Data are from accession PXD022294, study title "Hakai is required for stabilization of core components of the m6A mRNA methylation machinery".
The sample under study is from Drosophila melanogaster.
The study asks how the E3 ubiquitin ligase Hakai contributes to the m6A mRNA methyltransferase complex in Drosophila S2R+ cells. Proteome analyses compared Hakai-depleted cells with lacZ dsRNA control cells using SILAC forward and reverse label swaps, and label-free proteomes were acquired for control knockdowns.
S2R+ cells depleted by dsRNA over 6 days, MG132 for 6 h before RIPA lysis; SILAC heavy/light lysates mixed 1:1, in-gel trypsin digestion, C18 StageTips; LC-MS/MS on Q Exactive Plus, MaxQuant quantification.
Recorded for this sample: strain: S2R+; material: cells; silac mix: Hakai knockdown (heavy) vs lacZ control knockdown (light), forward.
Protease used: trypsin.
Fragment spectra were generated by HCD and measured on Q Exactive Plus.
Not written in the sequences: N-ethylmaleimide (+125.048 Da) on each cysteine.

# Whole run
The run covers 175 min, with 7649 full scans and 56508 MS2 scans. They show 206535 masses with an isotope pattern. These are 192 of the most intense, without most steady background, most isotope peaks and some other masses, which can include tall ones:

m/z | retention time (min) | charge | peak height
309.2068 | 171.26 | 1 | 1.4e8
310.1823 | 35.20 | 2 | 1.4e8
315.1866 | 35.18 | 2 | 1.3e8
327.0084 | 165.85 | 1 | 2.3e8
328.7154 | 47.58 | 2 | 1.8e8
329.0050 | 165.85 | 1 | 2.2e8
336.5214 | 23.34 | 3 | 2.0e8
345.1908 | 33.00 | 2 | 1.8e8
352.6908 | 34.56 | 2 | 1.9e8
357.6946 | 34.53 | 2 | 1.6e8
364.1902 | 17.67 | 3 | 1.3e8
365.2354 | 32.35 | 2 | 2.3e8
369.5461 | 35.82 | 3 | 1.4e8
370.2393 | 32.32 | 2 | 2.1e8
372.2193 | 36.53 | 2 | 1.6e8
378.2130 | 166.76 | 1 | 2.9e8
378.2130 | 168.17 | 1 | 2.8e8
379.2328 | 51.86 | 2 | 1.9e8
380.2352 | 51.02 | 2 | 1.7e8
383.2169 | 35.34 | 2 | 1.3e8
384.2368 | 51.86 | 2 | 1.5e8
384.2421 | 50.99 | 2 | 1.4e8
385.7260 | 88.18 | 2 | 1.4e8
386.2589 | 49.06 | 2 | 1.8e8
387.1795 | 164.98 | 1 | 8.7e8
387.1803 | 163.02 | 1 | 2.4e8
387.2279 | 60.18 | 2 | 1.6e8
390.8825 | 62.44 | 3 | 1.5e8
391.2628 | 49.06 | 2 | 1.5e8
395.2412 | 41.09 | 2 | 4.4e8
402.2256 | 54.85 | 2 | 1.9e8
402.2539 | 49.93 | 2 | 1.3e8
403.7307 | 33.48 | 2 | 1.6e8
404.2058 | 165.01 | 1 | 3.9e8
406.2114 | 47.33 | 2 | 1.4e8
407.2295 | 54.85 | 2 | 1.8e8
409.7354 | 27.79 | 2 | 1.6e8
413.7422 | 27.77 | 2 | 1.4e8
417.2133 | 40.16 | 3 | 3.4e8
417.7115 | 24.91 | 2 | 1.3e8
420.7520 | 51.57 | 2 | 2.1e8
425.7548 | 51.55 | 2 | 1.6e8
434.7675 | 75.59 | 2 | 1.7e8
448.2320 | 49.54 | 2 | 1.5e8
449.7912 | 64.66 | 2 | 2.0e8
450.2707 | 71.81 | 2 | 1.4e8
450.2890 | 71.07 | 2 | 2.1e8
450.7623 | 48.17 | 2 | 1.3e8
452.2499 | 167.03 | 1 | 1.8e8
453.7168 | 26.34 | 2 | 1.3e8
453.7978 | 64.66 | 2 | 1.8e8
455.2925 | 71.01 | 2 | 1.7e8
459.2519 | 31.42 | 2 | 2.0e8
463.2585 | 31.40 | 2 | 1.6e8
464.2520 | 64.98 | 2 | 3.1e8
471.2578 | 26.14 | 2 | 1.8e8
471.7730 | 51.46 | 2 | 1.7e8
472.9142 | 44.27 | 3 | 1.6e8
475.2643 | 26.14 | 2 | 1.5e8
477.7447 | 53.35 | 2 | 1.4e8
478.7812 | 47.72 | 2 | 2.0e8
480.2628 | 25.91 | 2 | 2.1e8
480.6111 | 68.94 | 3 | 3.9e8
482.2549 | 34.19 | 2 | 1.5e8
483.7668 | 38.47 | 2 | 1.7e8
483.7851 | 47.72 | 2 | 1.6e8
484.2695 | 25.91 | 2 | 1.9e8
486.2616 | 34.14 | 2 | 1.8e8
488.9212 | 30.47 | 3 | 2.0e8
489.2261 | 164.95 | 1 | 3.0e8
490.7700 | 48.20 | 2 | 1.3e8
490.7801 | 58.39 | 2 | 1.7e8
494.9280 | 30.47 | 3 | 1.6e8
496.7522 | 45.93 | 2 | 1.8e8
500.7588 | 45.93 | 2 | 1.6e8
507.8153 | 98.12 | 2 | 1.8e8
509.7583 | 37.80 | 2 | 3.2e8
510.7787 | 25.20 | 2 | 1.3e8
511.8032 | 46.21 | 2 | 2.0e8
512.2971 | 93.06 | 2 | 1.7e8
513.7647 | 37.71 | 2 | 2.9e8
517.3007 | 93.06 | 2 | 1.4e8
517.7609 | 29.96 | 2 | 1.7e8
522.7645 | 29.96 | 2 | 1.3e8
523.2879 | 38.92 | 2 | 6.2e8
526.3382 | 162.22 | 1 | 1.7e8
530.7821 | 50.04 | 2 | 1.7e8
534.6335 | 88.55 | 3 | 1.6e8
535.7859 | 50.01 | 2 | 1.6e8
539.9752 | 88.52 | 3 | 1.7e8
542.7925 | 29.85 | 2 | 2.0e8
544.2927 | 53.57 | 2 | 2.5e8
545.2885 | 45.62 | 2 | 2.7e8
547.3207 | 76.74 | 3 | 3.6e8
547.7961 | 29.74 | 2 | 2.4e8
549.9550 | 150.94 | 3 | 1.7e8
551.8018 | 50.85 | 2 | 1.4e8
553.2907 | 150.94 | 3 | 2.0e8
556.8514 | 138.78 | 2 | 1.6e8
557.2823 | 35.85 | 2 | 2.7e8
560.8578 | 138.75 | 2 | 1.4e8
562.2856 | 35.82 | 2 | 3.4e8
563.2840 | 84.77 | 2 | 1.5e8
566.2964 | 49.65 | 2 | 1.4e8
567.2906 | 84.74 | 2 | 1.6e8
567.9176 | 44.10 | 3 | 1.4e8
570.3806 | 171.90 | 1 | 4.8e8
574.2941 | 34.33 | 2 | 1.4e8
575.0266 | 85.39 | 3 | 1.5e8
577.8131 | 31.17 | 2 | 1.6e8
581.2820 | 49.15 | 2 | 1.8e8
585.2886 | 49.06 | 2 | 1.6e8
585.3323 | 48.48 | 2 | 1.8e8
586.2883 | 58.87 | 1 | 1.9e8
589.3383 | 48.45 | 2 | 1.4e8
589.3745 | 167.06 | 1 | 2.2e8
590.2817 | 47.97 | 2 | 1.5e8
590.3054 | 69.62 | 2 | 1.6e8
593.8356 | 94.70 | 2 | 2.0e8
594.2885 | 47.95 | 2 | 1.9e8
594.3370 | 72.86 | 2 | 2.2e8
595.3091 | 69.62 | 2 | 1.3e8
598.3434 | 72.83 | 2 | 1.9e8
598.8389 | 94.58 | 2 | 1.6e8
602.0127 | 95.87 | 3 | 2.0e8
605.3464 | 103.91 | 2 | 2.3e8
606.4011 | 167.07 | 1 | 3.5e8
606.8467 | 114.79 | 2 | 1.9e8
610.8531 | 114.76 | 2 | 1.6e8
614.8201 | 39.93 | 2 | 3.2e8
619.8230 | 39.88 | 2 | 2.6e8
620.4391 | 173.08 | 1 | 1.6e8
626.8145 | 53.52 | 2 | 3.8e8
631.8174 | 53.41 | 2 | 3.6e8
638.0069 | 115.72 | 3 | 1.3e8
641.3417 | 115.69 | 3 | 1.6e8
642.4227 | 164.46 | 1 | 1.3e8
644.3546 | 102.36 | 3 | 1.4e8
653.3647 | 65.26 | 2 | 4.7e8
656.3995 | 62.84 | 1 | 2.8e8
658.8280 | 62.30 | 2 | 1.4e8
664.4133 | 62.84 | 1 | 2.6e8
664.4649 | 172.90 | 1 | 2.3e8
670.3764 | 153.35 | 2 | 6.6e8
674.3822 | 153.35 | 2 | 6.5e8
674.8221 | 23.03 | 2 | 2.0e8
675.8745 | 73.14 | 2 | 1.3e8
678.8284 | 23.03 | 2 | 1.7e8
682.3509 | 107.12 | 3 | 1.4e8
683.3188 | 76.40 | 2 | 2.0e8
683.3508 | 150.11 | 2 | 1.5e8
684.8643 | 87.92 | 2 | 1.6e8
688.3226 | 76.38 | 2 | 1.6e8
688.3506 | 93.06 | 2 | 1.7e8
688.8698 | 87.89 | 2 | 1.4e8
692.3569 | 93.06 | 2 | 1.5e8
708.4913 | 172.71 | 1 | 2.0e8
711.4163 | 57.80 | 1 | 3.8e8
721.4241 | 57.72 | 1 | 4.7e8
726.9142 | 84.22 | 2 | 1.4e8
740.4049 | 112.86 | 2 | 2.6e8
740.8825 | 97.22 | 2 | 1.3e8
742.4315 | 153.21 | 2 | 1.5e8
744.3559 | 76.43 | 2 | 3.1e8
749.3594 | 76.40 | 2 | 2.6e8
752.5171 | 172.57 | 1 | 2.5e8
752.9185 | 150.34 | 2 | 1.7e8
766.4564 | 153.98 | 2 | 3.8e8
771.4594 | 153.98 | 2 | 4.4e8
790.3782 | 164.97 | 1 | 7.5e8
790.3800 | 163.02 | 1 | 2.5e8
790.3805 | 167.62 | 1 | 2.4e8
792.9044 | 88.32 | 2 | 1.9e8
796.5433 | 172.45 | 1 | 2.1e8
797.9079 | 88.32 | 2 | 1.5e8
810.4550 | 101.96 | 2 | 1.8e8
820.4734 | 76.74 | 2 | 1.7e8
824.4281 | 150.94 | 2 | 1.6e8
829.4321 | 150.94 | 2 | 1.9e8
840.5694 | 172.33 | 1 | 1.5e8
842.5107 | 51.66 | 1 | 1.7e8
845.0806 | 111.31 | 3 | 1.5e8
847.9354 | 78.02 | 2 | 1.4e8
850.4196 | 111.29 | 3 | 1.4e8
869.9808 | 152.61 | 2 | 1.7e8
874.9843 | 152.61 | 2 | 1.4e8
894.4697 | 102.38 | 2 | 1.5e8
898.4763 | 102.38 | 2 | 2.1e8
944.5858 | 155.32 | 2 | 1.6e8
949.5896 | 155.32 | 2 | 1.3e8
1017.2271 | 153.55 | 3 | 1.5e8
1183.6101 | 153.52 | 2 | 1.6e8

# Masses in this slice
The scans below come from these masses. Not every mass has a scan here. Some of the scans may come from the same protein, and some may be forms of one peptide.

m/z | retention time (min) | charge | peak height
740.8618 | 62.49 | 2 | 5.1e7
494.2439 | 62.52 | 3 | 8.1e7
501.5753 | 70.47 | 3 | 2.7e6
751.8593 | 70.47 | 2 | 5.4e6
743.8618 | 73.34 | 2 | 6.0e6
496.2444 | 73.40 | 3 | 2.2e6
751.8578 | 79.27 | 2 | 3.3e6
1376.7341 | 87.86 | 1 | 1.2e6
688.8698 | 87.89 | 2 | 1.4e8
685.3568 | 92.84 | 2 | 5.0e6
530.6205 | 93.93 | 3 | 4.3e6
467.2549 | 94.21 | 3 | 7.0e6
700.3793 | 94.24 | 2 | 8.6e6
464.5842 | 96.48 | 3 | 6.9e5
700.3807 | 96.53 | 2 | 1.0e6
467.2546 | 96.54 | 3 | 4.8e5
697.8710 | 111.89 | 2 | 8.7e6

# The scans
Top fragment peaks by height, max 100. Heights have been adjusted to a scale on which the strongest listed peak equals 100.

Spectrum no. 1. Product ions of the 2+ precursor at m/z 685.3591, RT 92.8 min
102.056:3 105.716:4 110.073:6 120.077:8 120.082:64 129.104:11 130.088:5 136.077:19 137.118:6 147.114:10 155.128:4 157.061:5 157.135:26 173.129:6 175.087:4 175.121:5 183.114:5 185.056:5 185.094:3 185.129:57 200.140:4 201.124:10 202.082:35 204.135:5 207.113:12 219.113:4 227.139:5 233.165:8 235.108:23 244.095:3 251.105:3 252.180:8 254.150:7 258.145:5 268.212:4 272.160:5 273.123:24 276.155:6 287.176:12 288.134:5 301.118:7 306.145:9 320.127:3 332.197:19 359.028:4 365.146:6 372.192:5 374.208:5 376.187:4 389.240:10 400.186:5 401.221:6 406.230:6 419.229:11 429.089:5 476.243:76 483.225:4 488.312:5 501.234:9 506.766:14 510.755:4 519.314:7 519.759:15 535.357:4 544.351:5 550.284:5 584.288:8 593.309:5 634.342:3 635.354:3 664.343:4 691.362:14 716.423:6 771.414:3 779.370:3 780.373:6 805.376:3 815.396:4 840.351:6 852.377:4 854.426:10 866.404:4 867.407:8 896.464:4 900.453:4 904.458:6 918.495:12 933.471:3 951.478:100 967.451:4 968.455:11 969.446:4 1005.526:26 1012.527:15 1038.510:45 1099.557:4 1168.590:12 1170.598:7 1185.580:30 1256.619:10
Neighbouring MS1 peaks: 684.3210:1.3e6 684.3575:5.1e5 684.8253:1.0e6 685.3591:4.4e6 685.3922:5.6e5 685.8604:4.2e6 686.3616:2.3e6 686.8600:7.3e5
Peak identities:
147.114	y1
406.230	y4
519.314	y5
634.342	y6
691.362	y7
854.426	y8
951.478	y9
476.243	y9^2
1038.510	y10
519.759	y10^2
1185.580	y11
1256.619	y12
185.129	b2
332.197	b3
419.229	b4
129.104	y1-18
130.088	y1-17
200.140	y2-18
201.124	y2-17
933.471	y9-18
510.755	y10-18^2
584.288	y11-18^2
401.221	b4-18
157.135	a2
185.094	internal-SP
207.113	internal-FS-28
219.113	internal-AF
235.108	internal-FS
288.134	internal-AFS-18
306.145	internal-AFS
120.082	Imm-F
136.077	Imm-Y
Potential peptides: {"IAFSPYGN[+0.9840]ITSAK": "good"}

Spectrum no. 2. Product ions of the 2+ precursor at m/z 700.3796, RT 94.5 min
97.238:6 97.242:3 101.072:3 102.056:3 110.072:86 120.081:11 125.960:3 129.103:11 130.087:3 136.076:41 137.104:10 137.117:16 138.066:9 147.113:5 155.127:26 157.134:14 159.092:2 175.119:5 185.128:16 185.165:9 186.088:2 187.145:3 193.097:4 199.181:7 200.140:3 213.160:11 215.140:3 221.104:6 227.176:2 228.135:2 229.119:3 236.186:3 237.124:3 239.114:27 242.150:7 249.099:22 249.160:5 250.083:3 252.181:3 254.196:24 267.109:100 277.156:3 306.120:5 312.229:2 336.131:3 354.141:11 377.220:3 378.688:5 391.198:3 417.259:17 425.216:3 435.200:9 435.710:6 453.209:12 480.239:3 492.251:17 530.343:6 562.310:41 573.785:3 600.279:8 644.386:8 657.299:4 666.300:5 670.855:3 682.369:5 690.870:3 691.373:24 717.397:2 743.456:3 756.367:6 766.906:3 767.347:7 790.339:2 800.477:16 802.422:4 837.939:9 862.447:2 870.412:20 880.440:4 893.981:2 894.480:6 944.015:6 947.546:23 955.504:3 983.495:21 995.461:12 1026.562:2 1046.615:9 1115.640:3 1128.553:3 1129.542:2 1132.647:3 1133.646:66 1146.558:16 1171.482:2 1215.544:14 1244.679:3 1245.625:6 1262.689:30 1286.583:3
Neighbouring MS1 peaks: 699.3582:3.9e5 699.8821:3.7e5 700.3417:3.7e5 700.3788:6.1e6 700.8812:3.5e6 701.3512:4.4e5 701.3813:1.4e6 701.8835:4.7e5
Peak identities:
155.127	y1
254.196	y2
417.259	y3
530.343	y4
644.386	y5
743.456	y6
800.477	y7
947.546	y8
1046.615	y9
1133.646	y10
1262.689	y11
267.109	b2
354.141	b3
453.209	b4
600.279	b5
657.299	b6
756.367	b7
378.688	b7^2
870.412	b8
435.710	b8^2
983.495	b9
492.251	b9^2
1146.558	b10
573.785	b10^2
1245.625	b11
137.117	y1-18
236.186	y2-18
1115.640	y10-18
1244.679	y11-18
249.099	b2-18
336.131	b3-18
435.200	b4-18
1128.553	b10-18
1129.542	b10-17
239.114	a2
425.216	a4
955.504	a9
691.373	p-18^2
200.140	internal-NL-28
228.135	internal-NL
249.160	internal-LY-28
277.156	internal-LY
391.198	internal-NLY
102.056	Imm-E
110.072	Imm-H
120.081	Imm-F
136.076	Imm-Y
Potential peptides: {"HESVFGVNLYVK[+8.0142]": "firm"}

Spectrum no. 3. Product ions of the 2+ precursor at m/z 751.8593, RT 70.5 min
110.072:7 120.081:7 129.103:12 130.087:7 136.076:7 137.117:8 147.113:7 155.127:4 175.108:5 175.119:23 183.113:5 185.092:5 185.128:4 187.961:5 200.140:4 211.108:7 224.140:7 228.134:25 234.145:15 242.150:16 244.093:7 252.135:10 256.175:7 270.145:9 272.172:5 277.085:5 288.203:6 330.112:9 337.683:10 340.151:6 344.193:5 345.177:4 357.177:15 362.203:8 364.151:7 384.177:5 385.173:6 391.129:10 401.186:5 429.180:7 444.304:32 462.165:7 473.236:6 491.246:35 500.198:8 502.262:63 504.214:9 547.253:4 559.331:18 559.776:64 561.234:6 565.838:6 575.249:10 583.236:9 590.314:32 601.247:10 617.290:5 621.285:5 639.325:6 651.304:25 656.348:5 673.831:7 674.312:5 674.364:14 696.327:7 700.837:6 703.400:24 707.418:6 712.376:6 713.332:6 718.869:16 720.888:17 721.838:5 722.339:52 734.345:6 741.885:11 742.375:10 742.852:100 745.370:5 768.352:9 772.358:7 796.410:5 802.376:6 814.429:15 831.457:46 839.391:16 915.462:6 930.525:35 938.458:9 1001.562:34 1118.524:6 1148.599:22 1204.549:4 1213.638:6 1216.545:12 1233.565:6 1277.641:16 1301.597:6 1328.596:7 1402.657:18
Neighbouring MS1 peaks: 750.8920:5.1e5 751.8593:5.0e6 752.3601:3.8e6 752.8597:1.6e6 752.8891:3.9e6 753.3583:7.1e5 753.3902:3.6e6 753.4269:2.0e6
Peak identities:
175.119	y1
288.203	y2
444.304	y3
559.331	y4
674.364	y5
502.262	y8^2
559.776	y9^2
1233.565	y10
617.290	y10^2
673.831	y11^2
270.145	b2
385.173	b3
500.198	b4
601.247	b5
1328.596	b11
656.348	y5-18
772.358	y6-17
1216.545	y10-17
252.135	b2-18
583.236	b5-18
696.327	b6-18
242.150	a2
357.177	a3
742.852	p-18^2
Potential peptides: {"[+42.0106]-NLDDTIDDDRLR": "good"}

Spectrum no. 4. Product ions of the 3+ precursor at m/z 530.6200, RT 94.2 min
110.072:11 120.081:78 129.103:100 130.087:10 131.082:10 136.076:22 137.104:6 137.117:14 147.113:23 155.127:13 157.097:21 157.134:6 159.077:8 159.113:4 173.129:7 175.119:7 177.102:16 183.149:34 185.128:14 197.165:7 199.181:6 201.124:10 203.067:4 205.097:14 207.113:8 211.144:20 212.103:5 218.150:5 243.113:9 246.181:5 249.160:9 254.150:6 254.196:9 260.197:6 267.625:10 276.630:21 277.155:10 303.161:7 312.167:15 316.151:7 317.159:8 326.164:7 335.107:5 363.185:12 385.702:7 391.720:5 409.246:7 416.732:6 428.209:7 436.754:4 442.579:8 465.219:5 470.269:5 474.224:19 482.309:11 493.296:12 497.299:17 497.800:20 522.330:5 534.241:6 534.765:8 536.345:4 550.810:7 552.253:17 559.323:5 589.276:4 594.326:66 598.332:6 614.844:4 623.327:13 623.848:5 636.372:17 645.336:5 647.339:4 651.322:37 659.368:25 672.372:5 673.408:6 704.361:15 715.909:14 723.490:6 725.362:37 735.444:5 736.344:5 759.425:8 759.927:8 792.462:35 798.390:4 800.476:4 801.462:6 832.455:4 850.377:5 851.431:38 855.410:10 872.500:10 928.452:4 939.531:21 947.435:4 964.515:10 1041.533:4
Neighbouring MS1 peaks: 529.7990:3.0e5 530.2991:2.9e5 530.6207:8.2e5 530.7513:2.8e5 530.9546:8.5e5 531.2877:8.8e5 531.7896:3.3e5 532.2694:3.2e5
Peak identities:
147.113	y1
246.181	y2
409.246	y3
522.330	y4
636.372	y5
735.444	y6
792.462	y7
939.531	y8
470.269	y8^2
465.219	b3
552.253	b4
276.630	b4^2
651.322	b5
326.164	b5^2
798.390	b6
855.410	b7
428.209	b7^2
534.765	b9^2
129.103	y1-18
130.087	y1-17
534.241	b4-18
267.625	b4-18^2
317.159	b5-18^2
623.327	a5
316.151	internal-ESV
110.072	Imm-H
120.081	Imm-F
136.076	Imm-Y
Potential peptides: {"[+42.0106]-RHESVFGVNLYVK": "fair"}

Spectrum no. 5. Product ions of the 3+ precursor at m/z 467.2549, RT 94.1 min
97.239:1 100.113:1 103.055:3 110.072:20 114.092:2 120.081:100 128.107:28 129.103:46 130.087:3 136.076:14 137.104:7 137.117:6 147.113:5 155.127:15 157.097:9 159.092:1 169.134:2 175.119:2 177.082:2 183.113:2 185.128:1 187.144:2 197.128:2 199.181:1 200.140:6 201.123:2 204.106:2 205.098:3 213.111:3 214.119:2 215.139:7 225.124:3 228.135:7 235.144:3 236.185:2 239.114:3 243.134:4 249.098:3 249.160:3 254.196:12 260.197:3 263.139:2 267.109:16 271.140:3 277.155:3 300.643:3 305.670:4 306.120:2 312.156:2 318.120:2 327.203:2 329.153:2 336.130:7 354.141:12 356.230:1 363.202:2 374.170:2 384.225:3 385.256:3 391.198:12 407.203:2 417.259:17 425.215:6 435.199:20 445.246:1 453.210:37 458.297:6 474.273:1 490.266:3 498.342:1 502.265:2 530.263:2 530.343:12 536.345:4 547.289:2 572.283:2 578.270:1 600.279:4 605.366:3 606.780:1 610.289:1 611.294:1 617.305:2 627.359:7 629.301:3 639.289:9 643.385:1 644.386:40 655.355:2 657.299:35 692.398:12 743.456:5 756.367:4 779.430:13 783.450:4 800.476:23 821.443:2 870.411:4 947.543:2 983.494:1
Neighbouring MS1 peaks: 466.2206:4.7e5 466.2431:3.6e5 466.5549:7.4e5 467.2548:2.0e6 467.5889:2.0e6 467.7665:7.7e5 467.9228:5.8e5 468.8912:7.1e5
The same neutral mass as scan 2, at another charge and at about the same time. The peaks in common include that scan's y1, y2, y3, y4, y5, y6, y7 and y8.
Peak identities:
155.127	y1
254.196	y2
417.259	y3
530.343	y4
644.386	y5
743.456	y6
800.476	y7
947.543	y8
474.273	y8^2
267.109	b2
354.141	b3
453.210	b4
600.279	b5
300.643	b5^2
657.299	b6
329.153	b6^2
756.367	b7
870.411	b8
983.494	b9
137.117	y1-18
236.185	y2-18
627.359	y5-17
783.450	y7-17
249.098	b2-18
336.130	b3-18
435.199	b4-18
639.289	b6-18
239.114	a2
425.215	a4
572.283	a5
629.301	a6
129.103	internal-GV-28
157.097	internal-GV
200.140	internal-NL-28
205.098	internal-FG
214.119	internal-VN
228.135	internal-NL
235.144	internal-YV-28
249.160	internal-LY-28
263.139	internal-YV
271.140	internal-GVN
277.155	internal-LY
327.203	internal-VNL
384.225	internal-GVNL
391.198	internal-NLY
490.266	internal-VNLY
110.072	Imm-H
120.081	Imm-F
136.076	Imm-Y
Potential peptides: {"HESVFGVNLYVK[+8.0142]": "firm"}

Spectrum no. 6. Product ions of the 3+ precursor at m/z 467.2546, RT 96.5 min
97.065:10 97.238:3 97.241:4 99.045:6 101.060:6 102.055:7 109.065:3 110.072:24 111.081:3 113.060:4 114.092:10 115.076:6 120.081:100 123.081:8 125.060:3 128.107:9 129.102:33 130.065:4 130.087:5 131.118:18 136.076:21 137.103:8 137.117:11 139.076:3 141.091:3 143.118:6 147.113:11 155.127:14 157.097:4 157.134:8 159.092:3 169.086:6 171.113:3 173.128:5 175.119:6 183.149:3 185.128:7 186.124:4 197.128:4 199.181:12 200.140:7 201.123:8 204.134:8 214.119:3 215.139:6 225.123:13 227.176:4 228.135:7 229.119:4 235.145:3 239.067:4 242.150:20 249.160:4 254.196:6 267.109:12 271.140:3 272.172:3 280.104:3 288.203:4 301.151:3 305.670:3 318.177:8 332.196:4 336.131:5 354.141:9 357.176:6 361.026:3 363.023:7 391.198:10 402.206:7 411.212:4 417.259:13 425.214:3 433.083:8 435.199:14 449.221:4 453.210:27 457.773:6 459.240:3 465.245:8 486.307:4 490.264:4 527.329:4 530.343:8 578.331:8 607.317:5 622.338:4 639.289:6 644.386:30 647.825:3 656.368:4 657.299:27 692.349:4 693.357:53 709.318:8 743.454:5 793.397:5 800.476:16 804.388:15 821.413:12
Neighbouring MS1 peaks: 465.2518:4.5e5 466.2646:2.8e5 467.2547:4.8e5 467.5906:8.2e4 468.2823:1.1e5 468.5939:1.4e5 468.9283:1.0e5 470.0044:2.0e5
The same precursor as scan 5, but 2 min later. Shared peaks include scan 5's b6, y1, y2, y3, y4, y5, y6 and y7.
Peak identities:
155.127	y1
254.196	y2
417.259	y3
530.343	y4
644.386	y5
743.454	y6
800.476	y7
267.109	b2
354.141	b3
453.210	b4
657.299	b6
137.117	y1-18
336.131	b3-18
435.199	b4-18
639.289	b6-18
425.214	a4
271.140	internal-GVN
391.198	internal-NLY
490.264	internal-VNLY
102.055	Imm-E
110.072	Imm-H
120.081	Imm-F
136.076	Imm-Y
Potential peptides: {"HESVFGVNLYVK[+8.0142]": "firm"}

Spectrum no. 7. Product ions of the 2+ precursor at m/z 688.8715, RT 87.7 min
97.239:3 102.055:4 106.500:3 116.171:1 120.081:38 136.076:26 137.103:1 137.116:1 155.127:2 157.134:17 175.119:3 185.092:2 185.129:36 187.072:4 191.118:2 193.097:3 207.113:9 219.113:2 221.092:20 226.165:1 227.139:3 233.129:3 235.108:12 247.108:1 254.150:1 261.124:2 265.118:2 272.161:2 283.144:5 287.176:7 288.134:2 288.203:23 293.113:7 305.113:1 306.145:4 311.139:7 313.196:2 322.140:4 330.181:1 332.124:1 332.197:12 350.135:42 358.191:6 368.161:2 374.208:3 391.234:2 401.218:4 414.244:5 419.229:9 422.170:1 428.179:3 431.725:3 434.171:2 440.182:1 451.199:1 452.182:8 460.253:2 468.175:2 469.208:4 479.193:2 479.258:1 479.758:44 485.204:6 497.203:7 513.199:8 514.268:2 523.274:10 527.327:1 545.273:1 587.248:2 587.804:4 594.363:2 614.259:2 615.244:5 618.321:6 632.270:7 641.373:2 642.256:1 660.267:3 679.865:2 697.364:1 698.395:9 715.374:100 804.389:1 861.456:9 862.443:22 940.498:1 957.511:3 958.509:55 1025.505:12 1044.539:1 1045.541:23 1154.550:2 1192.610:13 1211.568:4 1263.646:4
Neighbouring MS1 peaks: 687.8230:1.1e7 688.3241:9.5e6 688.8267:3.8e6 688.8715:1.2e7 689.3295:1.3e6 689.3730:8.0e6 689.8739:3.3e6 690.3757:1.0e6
Compared with scan 1, the neutral mass is about 7.02 Da heavier. Recurring here: scan 1's b2, b3 and b4. Shifted by that mass, divided by the ion's charge: that scan's y6 to 641.373, y7 to 698.395, y8 to 861.456, y9 to 958.509, y9^2 to 479.758.
Peak identities:
155.127	y1
226.165	y2
313.196	y3
414.244	y4
527.327	y5
641.373	y6
698.395	y7
861.456	y8
958.509	y9
479.758	y9^2
1045.541	y10
523.274	y10^2
1192.610	y11
1263.646	y12
185.129	b2
332.197	b3
419.229	b4
137.116	y1-18
940.498	y9-18
514.268	y10-18^2
587.804	y11-18^2
401.218	b4-18
157.134	a2
391.234	a4
679.865	p-18^2
185.092	internal-SP
191.118	internal-AF-28
193.097	internal-YG-28
207.113	internal-FS-28
219.113	internal-AF
221.092	internal-YG
233.129	internal-PY-28
235.108	internal-FS
261.124	internal-PY
288.134	internal-AFS-18
306.145	internal-AFS
545.273	internal-PYGNI
120.081	Imm-F
136.076	Imm-Y
Potential peptides: {"IAFSPYGNITSAK[+8.0142]": "firm"}

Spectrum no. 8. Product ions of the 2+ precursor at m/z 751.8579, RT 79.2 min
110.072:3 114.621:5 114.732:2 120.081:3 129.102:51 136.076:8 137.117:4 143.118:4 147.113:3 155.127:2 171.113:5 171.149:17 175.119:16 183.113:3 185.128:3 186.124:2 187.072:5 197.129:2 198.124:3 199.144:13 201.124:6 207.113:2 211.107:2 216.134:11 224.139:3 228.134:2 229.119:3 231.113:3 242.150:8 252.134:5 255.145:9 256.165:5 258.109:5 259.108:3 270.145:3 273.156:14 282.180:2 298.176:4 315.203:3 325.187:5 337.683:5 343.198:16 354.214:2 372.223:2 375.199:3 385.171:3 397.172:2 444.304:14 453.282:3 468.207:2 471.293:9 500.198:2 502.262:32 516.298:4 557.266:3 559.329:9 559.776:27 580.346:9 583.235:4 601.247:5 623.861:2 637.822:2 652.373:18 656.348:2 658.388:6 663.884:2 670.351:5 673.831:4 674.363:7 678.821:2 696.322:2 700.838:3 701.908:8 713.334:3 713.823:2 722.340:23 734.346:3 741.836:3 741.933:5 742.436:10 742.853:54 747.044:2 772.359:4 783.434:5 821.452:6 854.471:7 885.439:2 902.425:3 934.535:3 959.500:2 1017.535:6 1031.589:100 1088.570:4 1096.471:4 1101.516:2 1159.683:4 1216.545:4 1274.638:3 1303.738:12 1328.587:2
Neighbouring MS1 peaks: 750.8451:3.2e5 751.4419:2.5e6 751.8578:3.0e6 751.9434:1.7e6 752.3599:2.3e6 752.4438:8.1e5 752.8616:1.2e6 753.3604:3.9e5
The same precursor as scan 3, but 9 min later. Recurring here: that scan's b11, y1, y3, y4, y5, y8^2, y9^2 and y11^2.
Peak identities:
175.119	y1
444.304	y3
559.329	y4
674.363	y5
502.262	y8^2
559.776	y9^2
673.831	y11^2
270.145	b2
385.171	b3
500.198	b4
601.247	b5
1328.587	b11
656.348	y5-18
772.359	y6-17
885.439	y7-17
1101.516	y9-17
1216.545	y10-17
252.134	b2-18
583.235	b5-18
696.322	b6-18
242.150	a2
742.853	p-18^2
Potential peptides: {"[+42.0106]-NLDDTIDDDRLR": "good"}

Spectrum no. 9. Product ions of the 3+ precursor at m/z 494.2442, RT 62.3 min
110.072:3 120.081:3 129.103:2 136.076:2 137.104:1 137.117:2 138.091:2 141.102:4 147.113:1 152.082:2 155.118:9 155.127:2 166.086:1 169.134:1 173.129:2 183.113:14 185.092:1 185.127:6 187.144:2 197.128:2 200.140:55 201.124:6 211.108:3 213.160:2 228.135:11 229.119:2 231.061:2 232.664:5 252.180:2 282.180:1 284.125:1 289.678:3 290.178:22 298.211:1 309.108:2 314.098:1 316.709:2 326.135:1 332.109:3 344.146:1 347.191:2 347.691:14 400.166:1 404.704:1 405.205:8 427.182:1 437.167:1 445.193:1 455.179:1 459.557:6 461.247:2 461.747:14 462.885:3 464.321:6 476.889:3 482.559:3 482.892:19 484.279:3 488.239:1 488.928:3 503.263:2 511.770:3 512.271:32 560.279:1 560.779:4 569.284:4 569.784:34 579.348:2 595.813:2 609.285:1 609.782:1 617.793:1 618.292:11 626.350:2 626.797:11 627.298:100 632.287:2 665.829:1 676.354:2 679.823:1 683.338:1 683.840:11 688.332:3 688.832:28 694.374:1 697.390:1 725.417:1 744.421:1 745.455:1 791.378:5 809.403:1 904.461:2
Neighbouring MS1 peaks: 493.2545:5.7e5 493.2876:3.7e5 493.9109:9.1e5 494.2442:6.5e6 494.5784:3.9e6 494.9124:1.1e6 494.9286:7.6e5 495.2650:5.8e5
Peak identities:
185.127	y1
298.211	y2
464.321	y3
232.664	y3^2
579.348	y4
290.178	y4^2
694.374	y5
347.691	y5^2
809.403	y6
405.205	y6^2
461.747	y7^2
512.271	y8^2
569.784	y9^2
627.298	y10^2
683.840	y11^2
228.135	b2
503.263	y8-18^2
560.779	y9-18^2
618.292	y10-18^2
211.108	b2-17
326.135	b3-17
200.140	a2
488.239	p-18^3
201.124	internal-LD-28
229.119	internal-LD
231.061	internal-DD
314.098	internal-DDT-18
332.109	internal-DDT
344.146	internal-LDD
445.193	internal-LDDT
Potential peptides: {"NLDDTIDDDR[+10.0083]LR[+10.0083]": "firm"}

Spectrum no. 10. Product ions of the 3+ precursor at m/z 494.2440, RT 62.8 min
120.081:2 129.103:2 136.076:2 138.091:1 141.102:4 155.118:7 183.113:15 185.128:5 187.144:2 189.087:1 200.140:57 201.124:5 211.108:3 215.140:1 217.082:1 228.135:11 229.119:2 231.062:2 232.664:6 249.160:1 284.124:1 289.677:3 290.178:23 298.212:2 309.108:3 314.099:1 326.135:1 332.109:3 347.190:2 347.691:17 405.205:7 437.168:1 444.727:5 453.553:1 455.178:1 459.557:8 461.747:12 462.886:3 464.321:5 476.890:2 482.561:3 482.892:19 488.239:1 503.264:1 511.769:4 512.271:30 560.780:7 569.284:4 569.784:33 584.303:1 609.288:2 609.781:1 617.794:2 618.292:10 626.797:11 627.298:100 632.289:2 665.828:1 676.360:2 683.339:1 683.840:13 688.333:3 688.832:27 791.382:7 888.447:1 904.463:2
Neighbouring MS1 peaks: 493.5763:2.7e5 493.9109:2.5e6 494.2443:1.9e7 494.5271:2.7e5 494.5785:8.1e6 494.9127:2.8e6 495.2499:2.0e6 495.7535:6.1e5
Same precursor as scan 9 and at about the same time. Shared peaks include scan 9's y4^2, y5^2, y6^2, y7^2, y8^2, y9^2, y10^2 and y11^2.
Peak identities:
185.128	y1
298.212	y2
464.321	y3
232.664	y3^2
290.178	y4^2
347.691	y5^2
405.205	y6^2
461.747	y7^2
512.271	y8^2
569.784	y9^2
627.298	y10^2
683.840	y11^2
228.135	b2
676.360	y5-18
503.264	y8-18^2
560.780	y9-18^2
618.292	y10-18^2
211.108	b2-17
326.135	b3-17
200.140	a2
488.239	p-18^3
187.144	internal-TI-28
189.087	internal-DT-28
201.124	internal-LD-28
215.140	internal-TI
217.082	internal-DT
229.119	internal-LD
231.062	internal-DD
314.099	internal-DDT-18
332.109	internal-DDT
Potential peptides: {"NLDDTIDDDR[+10.0083]LR[+10.0083]": "firm"}

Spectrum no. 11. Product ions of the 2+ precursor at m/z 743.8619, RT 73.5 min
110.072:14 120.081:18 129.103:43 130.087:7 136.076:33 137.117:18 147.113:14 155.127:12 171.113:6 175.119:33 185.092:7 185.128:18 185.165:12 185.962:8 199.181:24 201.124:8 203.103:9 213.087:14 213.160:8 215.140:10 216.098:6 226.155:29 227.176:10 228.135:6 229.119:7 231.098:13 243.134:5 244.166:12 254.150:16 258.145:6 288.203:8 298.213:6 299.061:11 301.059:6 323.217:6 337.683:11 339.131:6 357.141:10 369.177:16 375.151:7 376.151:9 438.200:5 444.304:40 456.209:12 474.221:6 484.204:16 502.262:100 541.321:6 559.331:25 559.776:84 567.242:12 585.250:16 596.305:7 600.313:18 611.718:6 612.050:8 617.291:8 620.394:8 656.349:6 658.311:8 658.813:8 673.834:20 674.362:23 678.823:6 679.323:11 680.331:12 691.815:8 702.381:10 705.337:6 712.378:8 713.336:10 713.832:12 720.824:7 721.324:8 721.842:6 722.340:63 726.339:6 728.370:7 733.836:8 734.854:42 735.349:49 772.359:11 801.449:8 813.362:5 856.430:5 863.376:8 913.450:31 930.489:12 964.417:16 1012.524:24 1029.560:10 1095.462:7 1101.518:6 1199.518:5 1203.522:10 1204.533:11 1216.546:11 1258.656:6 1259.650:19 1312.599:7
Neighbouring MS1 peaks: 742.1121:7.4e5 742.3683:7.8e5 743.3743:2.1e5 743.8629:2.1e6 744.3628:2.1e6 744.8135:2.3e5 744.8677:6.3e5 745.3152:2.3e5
Against scan 8, the neutral mass is about 15.99 Da lighter. Shared peaks include that scan's y1, y3, y4, y5, y8^2, y9^2 and y11^2. Shifted by that mass: that scan's b2 to 254.150, b3 to 369.177, b4 to 484.204, b5 to 585.250, b11 to 1312.599.
Peak identities:
175.119	y1
288.203	y2
444.304	y3
559.331	y4
674.362	y5
502.262	y8^2
559.776	y9^2
617.291	y10^2
673.834	y11^2
254.150	b2
369.177	b3
484.204	b4
585.250	b5
813.362	b7
1199.518	b10
1312.599	b11
541.321	y4-18
656.349	y5-18
772.359	y6-17
1101.518	y9-17
1216.546	y10-17
567.242	b5-18
680.331	b6-18
226.155	a2
456.209	a4
734.854	p-18^2
735.349	p-17^2
201.124	internal-LD-28
215.140	internal-TI
229.119	internal-LD
Potential peptides: {"[+26.0157]-NLDDTIDDDRLR": "good"}

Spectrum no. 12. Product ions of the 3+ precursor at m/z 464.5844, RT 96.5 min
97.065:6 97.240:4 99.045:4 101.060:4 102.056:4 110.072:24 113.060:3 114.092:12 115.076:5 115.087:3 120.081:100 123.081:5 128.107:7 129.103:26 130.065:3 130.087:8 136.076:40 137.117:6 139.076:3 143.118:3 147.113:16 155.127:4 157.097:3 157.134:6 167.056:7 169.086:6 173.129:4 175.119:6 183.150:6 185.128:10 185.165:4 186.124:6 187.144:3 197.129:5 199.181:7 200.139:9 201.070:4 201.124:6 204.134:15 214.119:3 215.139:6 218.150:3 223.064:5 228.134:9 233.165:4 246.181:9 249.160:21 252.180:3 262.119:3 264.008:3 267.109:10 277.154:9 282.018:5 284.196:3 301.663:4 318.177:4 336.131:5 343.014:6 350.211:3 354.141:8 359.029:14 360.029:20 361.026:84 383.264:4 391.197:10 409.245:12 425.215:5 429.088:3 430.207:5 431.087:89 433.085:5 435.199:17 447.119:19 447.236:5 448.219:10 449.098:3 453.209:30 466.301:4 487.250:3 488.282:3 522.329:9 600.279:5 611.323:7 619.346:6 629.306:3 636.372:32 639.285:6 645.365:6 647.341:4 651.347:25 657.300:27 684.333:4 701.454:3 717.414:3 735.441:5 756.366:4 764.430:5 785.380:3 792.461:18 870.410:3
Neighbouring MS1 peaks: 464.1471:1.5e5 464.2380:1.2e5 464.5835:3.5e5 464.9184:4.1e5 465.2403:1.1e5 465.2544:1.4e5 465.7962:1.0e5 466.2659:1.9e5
Compared with scan 6, this peptide measures about 8.01 Da lighter. Recurring here: scan 6's b2, b3, b4 and b6. Shifted by that mass: scan 6's y1 to 147.113, y2 to 246.181, y3 to 409.245, y4 to 522.329, y5 to 636.372.
Peak identities:
147.113	y1
246.181	y2
409.245	y3
522.329	y4
636.372	y5
735.441	y6
792.461	y7
267.109	b2
354.141	b3
453.209	b4
600.279	b5
657.300	b6
756.366	b7
870.410	b8
129.103	y1-18
130.087	y1-17
619.346	y5-17
336.131	b3-18
435.199	b4-18
639.285	b6-18
425.215	a4
629.306	a6
391.197	internal-NLY
102.056	Imm-E
110.072	Imm-H
120.081	Imm-F
136.076	Imm-Y
Potential peptides: {"HESVFGVNLYVK": "firm"}

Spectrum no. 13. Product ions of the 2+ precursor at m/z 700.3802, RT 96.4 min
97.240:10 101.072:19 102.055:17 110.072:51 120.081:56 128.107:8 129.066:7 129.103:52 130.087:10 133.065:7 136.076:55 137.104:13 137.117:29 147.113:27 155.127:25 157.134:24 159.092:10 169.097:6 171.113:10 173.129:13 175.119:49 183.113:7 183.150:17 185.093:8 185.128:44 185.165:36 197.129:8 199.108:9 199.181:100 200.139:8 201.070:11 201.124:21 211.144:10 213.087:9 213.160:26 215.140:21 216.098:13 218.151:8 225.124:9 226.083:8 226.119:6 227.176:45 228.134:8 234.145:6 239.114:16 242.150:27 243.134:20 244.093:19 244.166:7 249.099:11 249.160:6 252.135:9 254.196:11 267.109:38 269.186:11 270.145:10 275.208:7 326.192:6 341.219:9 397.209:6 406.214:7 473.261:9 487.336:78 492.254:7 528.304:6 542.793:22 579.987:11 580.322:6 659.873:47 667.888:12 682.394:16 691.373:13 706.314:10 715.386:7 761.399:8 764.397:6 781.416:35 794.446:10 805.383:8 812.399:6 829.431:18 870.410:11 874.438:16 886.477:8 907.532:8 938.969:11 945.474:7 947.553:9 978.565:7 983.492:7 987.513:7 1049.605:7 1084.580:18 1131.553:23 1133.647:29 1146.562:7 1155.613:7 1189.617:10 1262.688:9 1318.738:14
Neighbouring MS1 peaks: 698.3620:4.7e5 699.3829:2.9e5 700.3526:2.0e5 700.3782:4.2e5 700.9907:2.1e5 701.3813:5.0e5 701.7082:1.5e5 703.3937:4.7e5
Same precursor as scan 2, but 2 min later. The peaks in common include that scan's b9, b9^2, b10, y1, y2, y8, y10 and y11.
Peak identities:
155.127	y1
254.196	y2
947.553	y8
1133.647	y10
1262.688	y11
267.109	b2
870.410	b8
983.492	b9
492.254	b9^2
1146.562	b10
137.117	y1-18
249.099	b2-18
239.114	a2
691.373	p-18^2
102.055	Imm-E
110.072	Imm-H
120.081	Imm-F
136.076	Imm-Y
Potential peptides: {"HESVFGVNLYVK[+8.0142]": "fair"}

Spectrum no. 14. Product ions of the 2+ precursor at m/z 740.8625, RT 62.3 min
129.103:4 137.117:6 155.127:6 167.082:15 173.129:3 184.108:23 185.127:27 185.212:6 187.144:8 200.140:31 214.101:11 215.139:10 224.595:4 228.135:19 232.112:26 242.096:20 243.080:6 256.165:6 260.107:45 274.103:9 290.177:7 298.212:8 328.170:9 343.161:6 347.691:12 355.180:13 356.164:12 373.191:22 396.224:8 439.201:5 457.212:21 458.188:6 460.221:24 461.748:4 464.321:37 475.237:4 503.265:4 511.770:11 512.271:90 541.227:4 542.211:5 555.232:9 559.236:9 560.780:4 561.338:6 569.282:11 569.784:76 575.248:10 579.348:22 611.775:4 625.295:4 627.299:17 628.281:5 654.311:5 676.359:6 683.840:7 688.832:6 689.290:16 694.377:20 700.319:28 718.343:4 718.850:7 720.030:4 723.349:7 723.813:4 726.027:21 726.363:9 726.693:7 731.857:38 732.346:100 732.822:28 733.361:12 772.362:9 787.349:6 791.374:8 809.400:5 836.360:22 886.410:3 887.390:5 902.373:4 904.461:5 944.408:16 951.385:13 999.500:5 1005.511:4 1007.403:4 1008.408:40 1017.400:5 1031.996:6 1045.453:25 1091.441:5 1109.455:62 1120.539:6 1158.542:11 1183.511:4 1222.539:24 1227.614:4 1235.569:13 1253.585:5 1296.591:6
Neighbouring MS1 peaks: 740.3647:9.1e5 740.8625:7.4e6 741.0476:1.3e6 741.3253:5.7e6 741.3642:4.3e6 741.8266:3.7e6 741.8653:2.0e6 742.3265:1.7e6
The same neutral mass as scan 10, at another charge and at about the same time. Shared peaks include scan 10's y1, y2, y3, y7^2, y8^2, y9^2, y10^2 and y11^2.
Peak identities:
185.127	y1
298.212	y2
464.321	y3
579.348	y4
694.377	y5
809.400	y6
461.748	y7^2
512.271	y8^2
569.784	y9^2
1253.585	y10
627.299	y10^2
683.840	y11^2
228.135	b2
343.161	b3
458.188	b4
559.236	b5
787.349	b7
902.373	b8
1017.400	b9
1183.511	b10
1296.591	b11
561.338	y4-18
676.359	y5-18
503.265	y8-18^2
560.780	y9-18^2
1235.569	y10-18
541.227	b5-18
542.211	b5-17
654.311	b6-18
200.140	a2
731.857	p-18^2
732.346	p-17^2
187.144	internal-TI-28
215.139	internal-TI
Potential peptides: {"NLDDTIDDDR[+10.0083]LR[+10.0083]": "firm"}

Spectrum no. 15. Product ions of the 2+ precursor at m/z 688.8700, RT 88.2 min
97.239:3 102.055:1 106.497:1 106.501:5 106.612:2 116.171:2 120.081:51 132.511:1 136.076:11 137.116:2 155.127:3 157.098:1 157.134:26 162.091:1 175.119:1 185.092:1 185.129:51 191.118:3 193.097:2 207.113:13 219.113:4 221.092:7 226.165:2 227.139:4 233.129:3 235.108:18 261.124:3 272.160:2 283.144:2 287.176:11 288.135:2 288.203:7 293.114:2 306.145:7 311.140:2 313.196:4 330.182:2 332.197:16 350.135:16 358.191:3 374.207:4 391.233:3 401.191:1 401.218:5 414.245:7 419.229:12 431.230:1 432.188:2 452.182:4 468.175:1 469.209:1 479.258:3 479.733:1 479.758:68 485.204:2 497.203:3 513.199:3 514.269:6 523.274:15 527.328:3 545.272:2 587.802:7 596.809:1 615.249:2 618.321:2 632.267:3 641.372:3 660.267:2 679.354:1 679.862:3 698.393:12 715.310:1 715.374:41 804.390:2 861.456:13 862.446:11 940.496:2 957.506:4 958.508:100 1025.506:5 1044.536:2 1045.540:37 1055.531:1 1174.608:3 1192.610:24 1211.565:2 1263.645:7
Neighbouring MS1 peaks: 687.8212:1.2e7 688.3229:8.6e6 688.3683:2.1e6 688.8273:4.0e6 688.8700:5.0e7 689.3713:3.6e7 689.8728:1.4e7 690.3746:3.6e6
The same precursor as scan 7 and at about the same time. Shared peaks include scan 7's y7, y8, y9, y9^2, y10, y10^2, y11 and y12.
Peak identities:
155.127	y1
226.165	y2
313.196	y3
414.245	y4
527.328	y5
641.372	y6
698.393	y7
861.456	y8
431.230	y8^2
958.508	y9
479.758	y9^2
1045.540	y10
523.274	y10^2
1192.610	y11
596.809	y11^2
1263.645	y12
185.129	b2
332.197	b3
419.229	b4
137.116	y1-18
940.496	y9-18
514.269	y10-18^2
1174.608	y11-18
587.802	y11-18^2
401.218	b4-18
157.134	a2
391.233	a4
679.862	p-18^2
157.098	internal-SP-28
185.092	internal-SP
191.118	internal-AF-28
193.097	internal-YG-28
207.113	internal-FS-28
219.113	internal-AF
221.092	internal-YG
233.129	internal-PY-28
235.108	internal-FS
261.124	internal-PY
288.135	internal-AFS-18
306.145	internal-AFS
432.188	internal-PYGN
545.272	internal-PYGNI
120.081	Imm-F
136.076	Imm-Y
Potential peptides: {"IAFSPYGNITSAK[+8.0142]": "firm"}

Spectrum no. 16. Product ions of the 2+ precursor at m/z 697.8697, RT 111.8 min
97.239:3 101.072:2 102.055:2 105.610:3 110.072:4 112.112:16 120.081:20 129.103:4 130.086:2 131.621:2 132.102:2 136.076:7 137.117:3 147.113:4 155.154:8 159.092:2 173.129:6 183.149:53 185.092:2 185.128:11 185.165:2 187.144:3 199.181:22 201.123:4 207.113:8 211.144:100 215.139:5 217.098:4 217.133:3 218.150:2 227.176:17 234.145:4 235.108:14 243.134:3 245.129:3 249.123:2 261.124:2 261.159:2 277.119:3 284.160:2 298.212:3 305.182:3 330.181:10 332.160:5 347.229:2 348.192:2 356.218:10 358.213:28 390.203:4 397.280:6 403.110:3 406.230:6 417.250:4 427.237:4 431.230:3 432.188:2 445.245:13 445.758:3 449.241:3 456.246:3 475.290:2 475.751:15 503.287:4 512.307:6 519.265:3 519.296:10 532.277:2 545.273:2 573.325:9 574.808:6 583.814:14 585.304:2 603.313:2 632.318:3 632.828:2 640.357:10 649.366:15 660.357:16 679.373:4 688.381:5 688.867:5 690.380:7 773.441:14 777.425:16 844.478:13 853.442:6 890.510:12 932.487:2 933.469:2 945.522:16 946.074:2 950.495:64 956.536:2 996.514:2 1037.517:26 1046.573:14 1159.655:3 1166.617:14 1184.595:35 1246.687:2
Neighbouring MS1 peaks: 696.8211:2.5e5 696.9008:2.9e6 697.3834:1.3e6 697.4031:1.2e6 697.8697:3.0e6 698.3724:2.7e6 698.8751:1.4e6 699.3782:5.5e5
Peak identities:
147.113	y1
218.150	y2
305.182	y3
406.230	y4
690.380	y7
853.442	y8
950.495	y9
475.751	y9^2
519.265	y10^2
1184.595	y11
211.144	b2
358.213	b3
445.245	b4
129.103	y1-18
130.086	y1-17
201.123	y2-17
932.487	y9-18
933.469	y9-17
427.237	b4-18
112.112	a1
183.149	a2
417.250	a4
688.867	p-18^2
185.092	internal-SP
187.144	internal-IT-28
207.113	internal-FS-28
215.139	internal-IT
217.098	internal-FS-18
235.108	internal-FS
261.124	internal-PY
332.160	internal-FSP
432.188	internal-PYGN
545.273	internal-PYGNI
120.081	Imm-F
136.076	Imm-Y
Potential peptides: {"[+26.0157]-IAFSPYGNITSAK": "good"}

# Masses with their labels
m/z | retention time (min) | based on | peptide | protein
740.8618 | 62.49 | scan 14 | NLDDTIDDDR[+10.0083]LR[+10.0083] | pAbp
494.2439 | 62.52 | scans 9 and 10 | NLDDTIDDDR[+10.0083]LR[+10.0083] | pAbp
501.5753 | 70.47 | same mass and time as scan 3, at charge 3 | [+42.0106]-NLDDTIDDDRLR | pAbp
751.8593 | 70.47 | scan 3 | [+42.0106]-NLDDTIDDDRLR | pAbp
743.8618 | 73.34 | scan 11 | [+26.0157]-NLDDTIDDDRLR | pAbp
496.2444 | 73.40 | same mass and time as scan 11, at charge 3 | [+26.0157]-NLDDTIDDDRLR | pAbp
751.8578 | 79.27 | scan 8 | [+42.0106]-NLDDTIDDDRLR | pAbp
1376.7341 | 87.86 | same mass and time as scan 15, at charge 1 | IAFSPYGNITSAK[+8.0142] | pAbp
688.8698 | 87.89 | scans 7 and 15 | IAFSPYGNITSAK[+8.0142] | pAbp
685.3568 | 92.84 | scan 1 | IAFSPYGN[+0.9840]ITSAK | pAbp
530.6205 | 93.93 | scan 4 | [+42.0106]-RHESVFGVNLYVK (uncertain) | pAbp, if the peptide is right
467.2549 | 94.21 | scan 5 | HESVFGVNLYVK[+8.0142] | pAbp
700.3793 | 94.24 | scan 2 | HESVFGVNLYVK[+8.0142] | pAbp
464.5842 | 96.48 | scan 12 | HESVFGVNLYVK | pAbp
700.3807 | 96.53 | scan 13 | HESVFGVNLYVK[+8.0142] (uncertain) | pAbp, if the peptide is right
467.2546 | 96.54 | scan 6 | HESVFGVNLYVK[+8.0142] | pAbp
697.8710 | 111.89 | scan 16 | [+26.0157]-IAFSPYGNITSAK | pAbp

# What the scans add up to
- Scans 1, 2, 3, 5, 6, 7, 8, 9, 10, 11, 12, 14, 15 and 16: 3 peptides of Polyadenylate-binding protein (pAbp, P21187). These scans cover residues 281-317 of its 634 residues. Scans 4 and 13 may belong here too.